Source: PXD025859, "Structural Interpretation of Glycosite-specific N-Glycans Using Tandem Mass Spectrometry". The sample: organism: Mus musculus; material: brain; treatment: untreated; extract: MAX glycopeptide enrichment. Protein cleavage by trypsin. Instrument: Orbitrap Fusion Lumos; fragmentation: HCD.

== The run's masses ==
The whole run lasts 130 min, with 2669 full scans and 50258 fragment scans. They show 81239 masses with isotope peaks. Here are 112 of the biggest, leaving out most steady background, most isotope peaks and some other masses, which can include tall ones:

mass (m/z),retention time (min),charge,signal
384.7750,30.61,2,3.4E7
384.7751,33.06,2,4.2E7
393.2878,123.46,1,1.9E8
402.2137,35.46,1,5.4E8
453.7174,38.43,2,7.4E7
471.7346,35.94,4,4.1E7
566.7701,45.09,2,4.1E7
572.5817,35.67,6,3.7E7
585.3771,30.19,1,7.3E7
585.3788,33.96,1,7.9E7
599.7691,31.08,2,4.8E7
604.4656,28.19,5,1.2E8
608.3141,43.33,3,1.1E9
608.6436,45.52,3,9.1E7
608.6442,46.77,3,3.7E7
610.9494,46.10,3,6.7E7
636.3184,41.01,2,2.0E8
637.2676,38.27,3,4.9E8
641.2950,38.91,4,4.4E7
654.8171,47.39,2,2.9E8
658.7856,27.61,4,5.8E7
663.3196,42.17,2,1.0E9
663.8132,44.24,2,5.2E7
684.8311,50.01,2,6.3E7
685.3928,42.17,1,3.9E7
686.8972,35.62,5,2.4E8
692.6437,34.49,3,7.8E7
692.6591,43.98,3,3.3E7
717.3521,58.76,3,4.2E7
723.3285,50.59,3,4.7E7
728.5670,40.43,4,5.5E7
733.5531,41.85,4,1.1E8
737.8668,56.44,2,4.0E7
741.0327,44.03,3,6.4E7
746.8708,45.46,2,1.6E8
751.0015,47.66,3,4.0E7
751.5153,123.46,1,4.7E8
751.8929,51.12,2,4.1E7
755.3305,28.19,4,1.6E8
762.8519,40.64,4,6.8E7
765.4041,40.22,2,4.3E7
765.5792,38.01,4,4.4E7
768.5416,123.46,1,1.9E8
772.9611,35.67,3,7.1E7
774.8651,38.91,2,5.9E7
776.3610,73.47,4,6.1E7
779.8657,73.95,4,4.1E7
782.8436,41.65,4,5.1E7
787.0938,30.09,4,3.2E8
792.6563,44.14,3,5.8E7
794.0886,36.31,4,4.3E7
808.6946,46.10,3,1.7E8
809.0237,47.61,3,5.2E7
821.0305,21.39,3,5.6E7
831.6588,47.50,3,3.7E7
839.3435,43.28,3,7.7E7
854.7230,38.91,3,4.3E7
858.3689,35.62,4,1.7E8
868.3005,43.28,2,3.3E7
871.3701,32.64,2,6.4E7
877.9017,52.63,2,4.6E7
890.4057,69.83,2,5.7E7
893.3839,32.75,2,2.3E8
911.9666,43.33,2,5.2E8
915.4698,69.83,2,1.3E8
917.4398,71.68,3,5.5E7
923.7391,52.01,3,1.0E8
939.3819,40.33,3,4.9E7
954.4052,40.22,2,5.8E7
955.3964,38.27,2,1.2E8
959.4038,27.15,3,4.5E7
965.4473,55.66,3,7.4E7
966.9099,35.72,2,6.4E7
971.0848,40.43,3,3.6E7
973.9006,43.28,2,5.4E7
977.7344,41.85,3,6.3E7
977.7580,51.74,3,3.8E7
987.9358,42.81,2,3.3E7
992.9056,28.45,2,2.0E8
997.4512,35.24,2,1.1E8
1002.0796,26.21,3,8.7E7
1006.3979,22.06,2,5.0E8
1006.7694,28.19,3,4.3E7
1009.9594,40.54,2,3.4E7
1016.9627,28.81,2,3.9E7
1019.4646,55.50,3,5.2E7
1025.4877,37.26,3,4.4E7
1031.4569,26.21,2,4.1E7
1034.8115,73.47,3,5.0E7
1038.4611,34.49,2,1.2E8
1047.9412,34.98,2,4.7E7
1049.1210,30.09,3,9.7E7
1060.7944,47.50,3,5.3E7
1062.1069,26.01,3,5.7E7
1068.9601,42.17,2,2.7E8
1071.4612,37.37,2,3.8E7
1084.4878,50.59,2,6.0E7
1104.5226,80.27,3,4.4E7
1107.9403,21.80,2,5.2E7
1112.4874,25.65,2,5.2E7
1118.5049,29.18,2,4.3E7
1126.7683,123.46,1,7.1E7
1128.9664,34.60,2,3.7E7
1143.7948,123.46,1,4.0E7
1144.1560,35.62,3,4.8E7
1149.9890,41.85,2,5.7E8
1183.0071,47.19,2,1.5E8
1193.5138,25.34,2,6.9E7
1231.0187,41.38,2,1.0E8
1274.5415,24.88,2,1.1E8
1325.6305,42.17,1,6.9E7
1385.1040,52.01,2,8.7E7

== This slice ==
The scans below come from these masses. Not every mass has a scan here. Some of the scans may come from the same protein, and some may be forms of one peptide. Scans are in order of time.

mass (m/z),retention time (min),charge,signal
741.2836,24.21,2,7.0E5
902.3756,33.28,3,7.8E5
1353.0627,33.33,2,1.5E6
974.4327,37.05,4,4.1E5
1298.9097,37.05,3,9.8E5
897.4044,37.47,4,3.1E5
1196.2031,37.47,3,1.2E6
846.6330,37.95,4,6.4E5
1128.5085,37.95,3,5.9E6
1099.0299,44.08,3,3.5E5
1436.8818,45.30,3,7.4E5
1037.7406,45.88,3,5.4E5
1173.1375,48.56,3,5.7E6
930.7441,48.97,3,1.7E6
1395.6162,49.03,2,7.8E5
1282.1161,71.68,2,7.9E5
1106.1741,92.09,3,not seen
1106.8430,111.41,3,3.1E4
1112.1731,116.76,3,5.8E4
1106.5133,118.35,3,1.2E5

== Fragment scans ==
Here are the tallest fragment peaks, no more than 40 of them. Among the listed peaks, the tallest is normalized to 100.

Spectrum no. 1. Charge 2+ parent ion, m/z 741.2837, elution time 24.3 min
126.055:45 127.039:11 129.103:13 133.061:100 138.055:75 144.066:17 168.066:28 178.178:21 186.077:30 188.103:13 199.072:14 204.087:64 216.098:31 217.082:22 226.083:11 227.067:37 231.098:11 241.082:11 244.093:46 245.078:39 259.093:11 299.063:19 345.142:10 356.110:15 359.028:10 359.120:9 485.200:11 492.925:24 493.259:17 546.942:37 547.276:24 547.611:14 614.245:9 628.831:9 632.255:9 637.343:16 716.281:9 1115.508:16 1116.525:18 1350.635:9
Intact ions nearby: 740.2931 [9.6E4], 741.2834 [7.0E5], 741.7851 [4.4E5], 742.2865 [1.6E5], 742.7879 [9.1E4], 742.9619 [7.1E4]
Best hit: NTGTEETNEEDEN [fairly confident, 90%]
Source protein: Guanylate cyclase soluble subunit beta-1 (Gucy1b1, O54865)
Ion assignments: 133.061 = y1+ +N, 216.098 = b2+ +NT, 632.255 = b6+, 244.093 = y2-H2O+, 245.078 = y2-NH3+, 359.120 = y3-H2O+, 199.072 = b2-NH3+, 485.200 = b5-H2O+, 614.245 = b6-H2O+, 716.281 = b7-NH3+, 188.103 = a2+, 345.142 = int ETN

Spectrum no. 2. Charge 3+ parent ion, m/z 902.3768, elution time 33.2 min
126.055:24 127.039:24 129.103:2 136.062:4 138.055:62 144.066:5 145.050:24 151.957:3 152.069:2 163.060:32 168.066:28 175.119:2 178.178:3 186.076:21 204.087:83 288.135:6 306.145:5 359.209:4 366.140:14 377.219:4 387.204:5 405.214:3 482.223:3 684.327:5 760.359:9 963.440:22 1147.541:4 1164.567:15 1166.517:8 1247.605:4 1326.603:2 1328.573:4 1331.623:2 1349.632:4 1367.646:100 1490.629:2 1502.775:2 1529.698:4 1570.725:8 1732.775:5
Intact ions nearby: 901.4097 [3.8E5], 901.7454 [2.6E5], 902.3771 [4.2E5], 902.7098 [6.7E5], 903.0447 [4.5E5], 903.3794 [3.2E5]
Best hit: FGTVPNGSTER plus an N-glycan near 1541 Da; its composition is open [fairly confident, 90%]
Source protein: Glutamate receptor ionotropic, NMDA 2B (Grin2b, Q01097) (or a close relative)
Ion assignments: 175.119 = y1+ +R, 306.145 = b3+ +FGT, 405.214 = b4+ +V, 760.359 = b8+, 288.135 = b3-H2O+, 387.204 = b4-H2O+, 377.219 = a4+, 138.055 = HexNAc fragment, 144.066 = HexNAc fragment, 168.066 = HexNAc-2H2O, 186.076 = HexNAc-H2O, 204.087 = HexNAc, 366.140 = HexHexNAc, 684.327 = Y1++, 1164.567 = Y0+, 1367.646 = Y1+, 1570.725 = Y2+, 1732.775 = Y3+

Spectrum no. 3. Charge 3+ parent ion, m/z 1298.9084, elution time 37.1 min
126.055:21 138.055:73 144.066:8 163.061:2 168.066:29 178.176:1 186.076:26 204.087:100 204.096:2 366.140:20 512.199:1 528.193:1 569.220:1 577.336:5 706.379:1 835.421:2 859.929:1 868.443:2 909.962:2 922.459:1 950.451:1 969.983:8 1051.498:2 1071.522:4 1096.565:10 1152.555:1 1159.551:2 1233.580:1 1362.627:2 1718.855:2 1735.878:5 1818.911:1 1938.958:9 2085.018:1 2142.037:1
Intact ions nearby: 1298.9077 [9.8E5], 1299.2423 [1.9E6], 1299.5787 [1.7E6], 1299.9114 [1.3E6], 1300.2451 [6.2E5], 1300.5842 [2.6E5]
Best hit: IISENKTDEEPGYIK plus an N-glycan near 2159 Da; its composition is open [fairly confident, 90%]
Source protein: Glutamate receptor ionotropic, NMDA 2B (Grin2b, Q01097)
Ion assignments: 577.336 = y5+, 706.379 = y6+ +E, 835.421 = y7+ +E, 950.451 = y8+ +D, 1051.498 = y9+ +T, 1159.551 = b10+, 138.055 = HexNAc fragment, 144.066 = HexNAc fragment, 168.066 = HexNAc-2H2O, 186.076 = HexNAc-H2O, 204.087 = HexNAc, 366.140 = HexHexNAc, 512.199 = HexHexNAcFuc, 528.193 = Hex2HexNAc, 868.443 = Y0++, 969.983 = Y1++, 1071.522 = Y2++, 1152.555 = Y3++, 1233.580 = Y4++, 1735.878 = Y0+, 1938.958 = Y1+, 2085.018 = Y1+Fuc+, 2142.037 = Y2+

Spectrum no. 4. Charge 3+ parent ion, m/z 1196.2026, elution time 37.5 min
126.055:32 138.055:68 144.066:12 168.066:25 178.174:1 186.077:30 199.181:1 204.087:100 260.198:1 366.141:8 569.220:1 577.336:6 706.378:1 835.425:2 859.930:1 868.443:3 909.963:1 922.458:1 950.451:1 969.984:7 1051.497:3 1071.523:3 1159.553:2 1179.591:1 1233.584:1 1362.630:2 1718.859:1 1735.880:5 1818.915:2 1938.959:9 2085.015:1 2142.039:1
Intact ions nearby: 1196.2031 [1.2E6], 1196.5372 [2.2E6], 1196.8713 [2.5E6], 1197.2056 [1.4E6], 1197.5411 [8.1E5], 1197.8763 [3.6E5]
Best hit: IISENKTDEEPGYIK with an N-glycan of about 1851 Da, composition not settled [fairly confident, 90%]
Source protein: Glutamate receptor ionotropic, NMDA 2B (Grin2b, Q01097)
Ion assignments: 260.198 = y2+ +IK, 577.336 = y5+ +PGY, 706.378 = y6+ +E, 835.425 = y7+ +E, 950.451 = y8+ +D, 1051.497 = y9+ +T, 1179.591 = y10+ +K, 1159.553 = b10+, 199.181 = a2+, 138.055 = HexNAc fragment, 144.066 = HexNAc fragment, 168.066 = HexNAc-2H2O, 186.077 = HexNAc-H2O, 204.087 = HexNAc, 366.141 = HexHexNAc, 868.443 = Y0++, 969.984 = Y1++, 1071.523 = Y2++, 1233.584 = Y4++, 1735.880 = Y0+, 1938.959 = Y1+, 2085.015 = Y1+Fuc+, 2142.039 = Y2+

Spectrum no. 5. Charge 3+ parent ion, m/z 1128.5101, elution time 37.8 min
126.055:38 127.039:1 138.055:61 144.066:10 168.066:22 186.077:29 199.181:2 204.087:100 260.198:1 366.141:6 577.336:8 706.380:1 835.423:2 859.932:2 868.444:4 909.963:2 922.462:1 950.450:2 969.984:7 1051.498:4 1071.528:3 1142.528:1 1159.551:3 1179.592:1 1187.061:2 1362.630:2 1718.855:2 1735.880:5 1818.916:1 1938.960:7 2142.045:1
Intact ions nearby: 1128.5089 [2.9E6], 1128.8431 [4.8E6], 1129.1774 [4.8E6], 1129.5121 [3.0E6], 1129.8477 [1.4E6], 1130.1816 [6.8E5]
Best hit: IISENKTDEEPGYIK carrying about 1648 Da of N-glycan of unsettled composition [fairly confident, 90%]
Source protein: Glutamate receptor ionotropic, NMDA 2B (Grin2b, Q01097)
Ion assignments: 260.198 = y2+ +IK, 577.336 = y5+ +PGY, 706.380 = y6+ +E, 835.423 = y7+ +E, 950.450 = y8+ +D, 1051.498 = y9+ +T, 1179.592 = y10+ +K, 1159.551 = b10+, 1142.528 = b10-NH3+, 199.181 = a2+, 138.055 = HexNAc fragment, 144.066 = HexNAc fragment, 168.066 = HexNAc-2H2O, 186.077 = HexNAc-H2O, 204.087 = HexNAc, 366.141 = HexHexNAc, 868.444 = Y0++, 969.984 = Y1++, 1071.528 = Y2++, 1735.880 = Y0+, 1938.960 = Y1+, 2142.045 = Y2+

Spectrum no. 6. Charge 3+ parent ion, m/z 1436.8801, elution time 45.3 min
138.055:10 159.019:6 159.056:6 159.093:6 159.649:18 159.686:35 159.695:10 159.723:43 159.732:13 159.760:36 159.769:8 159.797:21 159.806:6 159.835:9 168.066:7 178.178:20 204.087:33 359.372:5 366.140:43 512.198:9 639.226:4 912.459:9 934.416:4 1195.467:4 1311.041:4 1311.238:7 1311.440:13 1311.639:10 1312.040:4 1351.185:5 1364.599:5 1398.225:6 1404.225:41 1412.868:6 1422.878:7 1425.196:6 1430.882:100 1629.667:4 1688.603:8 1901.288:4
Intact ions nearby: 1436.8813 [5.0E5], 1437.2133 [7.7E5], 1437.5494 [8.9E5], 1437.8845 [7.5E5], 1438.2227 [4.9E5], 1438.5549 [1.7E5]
Best hit: EEEEEGEKEEEEEGQEEEEEEDEGVKS(ph)DQAEEGGSEK [doubtful, 35%]; else EEEEEGEKEEEEEGQEEEEEEDEGVKSDQAEEGGS(ph)EK [doubtful, 15%]; else another sequence or form [tentative, 50%]
Positional isomers that this scan does not fully resolve.
Source protein: Neurofilament medium polypeptide (Nefm, P08553), if the peptide is right
Ion assignments, taking the likeliest candidate: 934.416 = y9+, 1629.667 = y15+, 1195.467 = y21++, 1404.225 = precursor-H3PO4+++, 1430.882 = precursor-H2O+++

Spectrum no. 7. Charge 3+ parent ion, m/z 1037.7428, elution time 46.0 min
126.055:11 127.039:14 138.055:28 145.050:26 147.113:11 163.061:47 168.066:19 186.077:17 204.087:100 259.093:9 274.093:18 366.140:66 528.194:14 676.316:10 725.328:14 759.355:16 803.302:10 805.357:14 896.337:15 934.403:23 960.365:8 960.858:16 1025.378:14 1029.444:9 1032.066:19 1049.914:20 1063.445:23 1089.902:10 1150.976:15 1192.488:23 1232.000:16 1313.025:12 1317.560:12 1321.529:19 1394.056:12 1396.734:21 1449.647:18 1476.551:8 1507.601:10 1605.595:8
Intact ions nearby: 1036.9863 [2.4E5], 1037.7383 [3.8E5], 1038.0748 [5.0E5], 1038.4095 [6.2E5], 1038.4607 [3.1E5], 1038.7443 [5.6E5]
Best hit: EEEEEGEKEEEEEGQEEEEEEDEGVK [fairly confident, 90%]
Source protein: Neurofilament medium polypeptide (Nefm, P08553)
Ion assignments: 147.113 = y1+ +K, 676.316 = y6+, 805.357 = y7+ +E, 934.403 = y8+ +E, 1063.445 = y9+ +E, 1192.488 = y10+ +E, 1321.529 = y11+ +E, 259.093 = b2+ +EE, 1476.551 = b12+, 1605.595 = b13+ +E, 803.302 = b13++, 1032.066 = precursor-NH3+++

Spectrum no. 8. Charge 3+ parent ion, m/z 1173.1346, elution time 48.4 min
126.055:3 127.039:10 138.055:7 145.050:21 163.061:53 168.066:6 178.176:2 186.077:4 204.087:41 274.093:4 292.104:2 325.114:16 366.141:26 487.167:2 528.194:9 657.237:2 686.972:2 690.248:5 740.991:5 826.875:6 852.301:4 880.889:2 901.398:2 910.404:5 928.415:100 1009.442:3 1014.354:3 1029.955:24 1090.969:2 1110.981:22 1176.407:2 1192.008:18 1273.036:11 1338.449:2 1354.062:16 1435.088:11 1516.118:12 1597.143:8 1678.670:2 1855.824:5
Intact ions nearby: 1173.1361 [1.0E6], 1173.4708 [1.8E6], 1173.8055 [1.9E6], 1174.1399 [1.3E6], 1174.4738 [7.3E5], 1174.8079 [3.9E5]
Best hit: no reliable match

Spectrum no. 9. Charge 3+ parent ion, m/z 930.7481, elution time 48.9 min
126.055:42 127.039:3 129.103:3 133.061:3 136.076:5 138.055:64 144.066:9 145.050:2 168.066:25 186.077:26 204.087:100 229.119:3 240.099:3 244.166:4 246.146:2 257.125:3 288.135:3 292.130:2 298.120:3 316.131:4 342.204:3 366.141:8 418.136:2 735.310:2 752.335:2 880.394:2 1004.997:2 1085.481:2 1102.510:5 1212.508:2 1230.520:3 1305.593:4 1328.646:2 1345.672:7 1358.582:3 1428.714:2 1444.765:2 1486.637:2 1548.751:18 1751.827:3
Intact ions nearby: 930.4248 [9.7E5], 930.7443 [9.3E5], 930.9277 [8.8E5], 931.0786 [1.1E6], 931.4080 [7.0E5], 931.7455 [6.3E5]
Best hit: VELVAMNETDPK with an N-glycan of about 1445 Da, composition not settled [fairly confident, 90%]
Source protein: Glutamate receptor ionotropic, NMDA 2B (Grin2b, Q01097)
Ion assignments: 244.166 = y2+ +PK, 229.119 = b2+ +VE, 342.204 = b3+ +L, 1102.510 = b10+, 129.103 = y1-H2O+, 1085.481 = b10-NH3+, 138.055 = HexNAc fragment, 144.066 = HexNAc fragment, 168.066 = HexNAc-2H2O, 186.077 = HexNAc-H2O, 204.087 = HexNAc, 366.141 = HexHexNAc, 1345.672 = Y0+, 1548.751 = Y1+, 1751.827 = Y2+

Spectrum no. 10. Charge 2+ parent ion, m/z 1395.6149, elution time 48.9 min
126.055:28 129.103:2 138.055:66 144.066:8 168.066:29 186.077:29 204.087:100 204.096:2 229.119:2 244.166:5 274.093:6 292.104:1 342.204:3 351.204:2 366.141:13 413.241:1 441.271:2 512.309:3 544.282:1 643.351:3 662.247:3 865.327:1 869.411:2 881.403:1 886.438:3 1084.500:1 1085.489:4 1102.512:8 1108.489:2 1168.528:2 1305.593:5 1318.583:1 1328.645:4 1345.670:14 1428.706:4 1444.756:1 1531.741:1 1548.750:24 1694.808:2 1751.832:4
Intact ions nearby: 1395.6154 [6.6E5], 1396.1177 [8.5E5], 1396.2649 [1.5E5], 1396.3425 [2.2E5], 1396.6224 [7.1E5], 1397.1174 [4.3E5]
Best hit: VELVAMNETDPK with an N-glycan of about 1445 Da, composition not settled [fairly confident, 90%]
Source protein: Glutamate receptor ionotropic, NMDA 2B (Grin2b, Q01097)
Ion assignments: 244.166 = y2+ +PK, 229.119 = b2+ +VE, 342.204 = b3+ +L, 441.271 = b4+ +V, 512.309 = b5+ +A, 643.351 = b6+ +M, 886.438 = b8+ +NE, 1102.512 = b10+ +TD, 129.103 = y1-H2O+, 869.411 = b8-NH3+, 1084.500 = b10-H2O+, 1085.489 = b10-NH3+, 138.055 = HexNAc fragment, 144.066 = HexNAc fragment, 168.066 = HexNAc-2H2O, 186.077 = HexNAc-H2O, 204.087 = HexNAc, 366.141 = HexHexNAc, 1345.670 = Y0+, 1548.750 = Y1+, 1694.808 = Y1+Fuc+, 1751.832 = Y2+, 413.241 = int ELVA

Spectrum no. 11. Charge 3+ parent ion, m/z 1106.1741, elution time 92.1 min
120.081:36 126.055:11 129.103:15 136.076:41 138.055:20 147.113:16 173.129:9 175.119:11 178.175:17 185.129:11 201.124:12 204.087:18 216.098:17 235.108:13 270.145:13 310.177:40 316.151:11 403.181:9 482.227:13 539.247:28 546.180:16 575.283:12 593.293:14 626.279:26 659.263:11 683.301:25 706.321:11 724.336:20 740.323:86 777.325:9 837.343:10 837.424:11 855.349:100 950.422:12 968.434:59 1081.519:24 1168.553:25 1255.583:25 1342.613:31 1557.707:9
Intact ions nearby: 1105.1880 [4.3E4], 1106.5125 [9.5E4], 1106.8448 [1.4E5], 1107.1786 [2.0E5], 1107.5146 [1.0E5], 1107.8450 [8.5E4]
Best hit: LAYSSAMLSSAESSLDFSQSSSLLNGGSGGDYK [fairly confident, 90%]
Source protein: Neurofilament medium polypeptide (Nefm, P08553)
Ion assignments: 147.113 = y1+ +K, 310.177 = y2+ +Y, 482.227 = y4+ +GD, 539.247 = y5+ +G, 626.279 = y6+ +S, 683.301 = y7+ +G, 740.323 = y8+ +G, 185.129 = b2+ +LA, 593.293 = b6+, 724.336 = b7+ +M, 837.424 = b8+ +L, 129.103 = y1-H2O+, 837.343 = y9-NH3+, 950.422 = y10-NH3+, 1557.707 = y31-H2O++, 575.283 = b6-H2O+, 706.321 = b7-H2O+, 173.129 = int LS-CO, 201.124 = int LS, 216.098 = int SQ, 235.108 = int AY, 316.151 = int SLD, 403.181 = int SSLD, 120.081 = immonium F, 136.076 = immonium Y

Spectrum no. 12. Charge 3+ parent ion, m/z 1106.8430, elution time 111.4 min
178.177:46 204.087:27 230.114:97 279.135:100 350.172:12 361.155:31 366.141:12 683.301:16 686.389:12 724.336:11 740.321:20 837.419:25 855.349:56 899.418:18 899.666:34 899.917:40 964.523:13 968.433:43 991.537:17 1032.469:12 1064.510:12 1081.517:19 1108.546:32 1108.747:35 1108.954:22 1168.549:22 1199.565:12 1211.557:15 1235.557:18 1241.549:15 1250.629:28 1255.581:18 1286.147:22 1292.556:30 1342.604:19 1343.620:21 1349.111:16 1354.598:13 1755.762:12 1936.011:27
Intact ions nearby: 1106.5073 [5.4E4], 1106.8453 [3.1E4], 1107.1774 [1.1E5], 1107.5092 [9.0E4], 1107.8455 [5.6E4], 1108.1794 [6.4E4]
Best hit: LAYSSAMLSSAESSLDFSQSSSLLN(deam)GGSGGDYK via the M+1 peak [leaning, 70%]; else LAYSSAMLSSAESSLDFSQ(deam)SSSLLN(deam)GGSGGDYK [doubtful, 15%]; else another sequence or form [doubtful, 15%]
A deamidated peptide is hard to tell from a heavier isotope of the unmodified one.
Source protein: Neurofilament medium polypeptide (Nefm, P08553)
Ion assignments, taking the likeliest candidate: 683.301 = y7+, 740.321 = y8+ +G, 855.349 = y9+ +N(deam), 968.433 = y10+ +L, 1081.517 = y11+ +L, 1168.549 = y12+ +S, 1255.581 = y13+ +S, 1342.604 = y14+ +S, 724.336 = b7+, 837.419 = b8+ +L, 1211.557 = b12+, 1354.598 = y27-NH3++, 1064.510 = b11-H2O+

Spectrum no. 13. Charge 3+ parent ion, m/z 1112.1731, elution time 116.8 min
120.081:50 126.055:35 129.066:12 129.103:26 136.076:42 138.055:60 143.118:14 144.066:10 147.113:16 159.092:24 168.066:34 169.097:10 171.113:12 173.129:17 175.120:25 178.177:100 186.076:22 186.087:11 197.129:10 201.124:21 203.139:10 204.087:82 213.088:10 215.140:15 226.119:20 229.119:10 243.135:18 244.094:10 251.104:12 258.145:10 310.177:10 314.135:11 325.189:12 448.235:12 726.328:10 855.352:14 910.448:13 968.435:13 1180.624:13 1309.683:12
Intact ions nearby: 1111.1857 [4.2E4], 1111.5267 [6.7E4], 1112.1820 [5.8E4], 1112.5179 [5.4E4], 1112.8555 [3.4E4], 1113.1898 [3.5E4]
Best hit: LAYSSAM(ox)LSSAESSLDFSQSSSLLN(deam)GGSGGDYK via the M+1 peak [doubtful, 35%]; else LAYSSAM(ox)LSSAESSLDFSQ(deam)SSSLLN(deam)GGSGGDYK [doubtful, 20%]; else another sequence or form [tentative, 45%]
A deamidated peptide is hard to tell from a heavier isotope of the unmodified one.
Source protein: Neurofilament medium polypeptide (Nefm, P08553), if the peptide is right
Ion assignments, taking the likeliest candidate: 147.113 = y1+ +K, 310.177 = y2+ +Y, 855.352 = y9+, 968.435 = y10+ +L, 129.103 = y1-H2O+, 120.081 = immonium F, 136.076 = immonium Y

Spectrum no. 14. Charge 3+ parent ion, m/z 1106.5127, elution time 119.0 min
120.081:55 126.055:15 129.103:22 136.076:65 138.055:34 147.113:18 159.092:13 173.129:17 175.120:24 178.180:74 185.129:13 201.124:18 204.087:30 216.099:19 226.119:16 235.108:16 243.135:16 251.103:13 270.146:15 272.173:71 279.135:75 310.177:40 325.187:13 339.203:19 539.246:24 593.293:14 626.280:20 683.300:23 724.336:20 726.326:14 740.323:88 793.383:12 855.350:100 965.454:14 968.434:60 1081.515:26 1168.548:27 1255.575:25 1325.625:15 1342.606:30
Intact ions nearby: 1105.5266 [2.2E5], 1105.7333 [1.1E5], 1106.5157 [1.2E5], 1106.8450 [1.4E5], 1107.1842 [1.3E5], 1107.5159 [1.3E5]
Against scan 11, the neutral mass is about 1.02 Da heavier. Recurring here: scan 11's b6+, b7+, y1+, y2+, y5+, y6+, y7+ and y8+.
Best hit: LAYSSAMLSSAESSLDFSQSSSLLN(deam)GGSGGDYK [fairly confident, 90%]
Source protein: Neurofilament medium polypeptide (Nefm, P08553)
Ion assignments: 147.113 = y1+ +K, 310.177 = y2+ +Y, 539.246 = y5+ +GGD, 626.280 = y6+ +S, 683.300 = y7+ +G, 740.323 = y8+ +G, 855.350 = y9+ +N(deam), 968.434 = y10+ +L, 1081.515 = y11+ +L, 1168.548 = y12+ +S, 1255.575 = y13+ +S, 1342.606 = y14+ +S, 185.129 = b2+ +LA, 593.293 = b6+, 724.336 = b7+ +M, 129.103 = y1-H2O+, 173.129 = int LS-CO, 201.124 = int LS, 216.099 = int SQ, 235.108 = int AY, 251.103 = int YS, 120.081 = immonium F, 136.076 = immonium Y

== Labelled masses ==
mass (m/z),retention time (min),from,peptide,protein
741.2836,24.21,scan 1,NTGTEETNEEDEN,Gucy1b1
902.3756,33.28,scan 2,"FGTVPNGSTER with an N-glycan of about 1541 Da, composition not settled",Grin2b (or a close relative)
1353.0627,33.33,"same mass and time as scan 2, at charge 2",FGTVPNGSTER carrying about 1541 Da of N-glycan of unsettled composition,Grin2b (or a close relative)
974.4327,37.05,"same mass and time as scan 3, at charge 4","IISENKTDEEPGYIK with an N-glycan of about 2159 Da, composition not settled",Grin2b
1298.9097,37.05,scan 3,"IISENKTDEEPGYIK with an N-glycan of about 2159 Da, composition not settled",Grin2b
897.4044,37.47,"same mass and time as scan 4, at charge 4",IISENKTDEEPGYIK carrying about 1851 Da of N-glycan of unsettled composition,Grin2b
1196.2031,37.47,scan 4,"IISENKTDEEPGYIK with an N-glycan of about 1851 Da, composition not settled",Grin2b
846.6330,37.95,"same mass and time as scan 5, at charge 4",IISENKTDEEPGYIK carrying about 1648 Da of N-glycan of unsettled composition,Grin2b
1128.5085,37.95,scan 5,"IISENKTDEEPGYIK, glycosylated (about 1648 Da of glycan, composition uncertain)",Grin2b
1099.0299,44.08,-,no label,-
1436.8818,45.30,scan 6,EEEEEGEKEEEEEGQEEEEEEDEGVKS(ph)DQAEEGGSEK (only a guess),"Nefm, if the peptide is right"
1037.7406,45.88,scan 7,EEEEEGEKEEEEEGQEEEEEEDEGVK,Nefm
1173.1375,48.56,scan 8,no label,-
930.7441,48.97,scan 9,"VELVAMNETDPK with an N-glycan of about 1445 Da, composition not settled",Grin2b
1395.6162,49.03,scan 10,VELVAMNETDPK plus an N-glycan near 1445 Da; its composition is open,Grin2b
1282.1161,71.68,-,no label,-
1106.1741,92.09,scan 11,LAYSSAMLSSAESSLDFSQSSSLLNGGSGGDYK,Nefm
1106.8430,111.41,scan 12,LAYSSAMLSSAESSLDFSQSSSLLN(deam)GGSGGDYK via the M+1 peak (uncertain),Nefm
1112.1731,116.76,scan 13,LAYSSAM(ox)LSSAESSLDFSQSSSLLN(deam)GGSGGDYK via the M+1 peak (only a guess),"Nefm, if the peptide is right"
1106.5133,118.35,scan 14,LAYSSAMLSSAESSLDFSQSSSLLN(deam)GGSGGDYK,Nefm

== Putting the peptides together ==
- Scans 2, 3, 4, 5, 9 and 10: 3 peptides of Glutamate receptor ionotropic, NMDA 2B (Grin2b, Q01097). These scans cover residues 68-79, 440-454 and 683-693 of its 1482 residues. 1 of the peptides could also come from a close relative.
- Scans 7, 11, 12 and 14: 2 peptides of Neurofilament medium polypeptide (Nefm, P08553). These scans cover residues 61-93 and 511-536 of its 848 residues. Scans 6 and 13 may belong here too.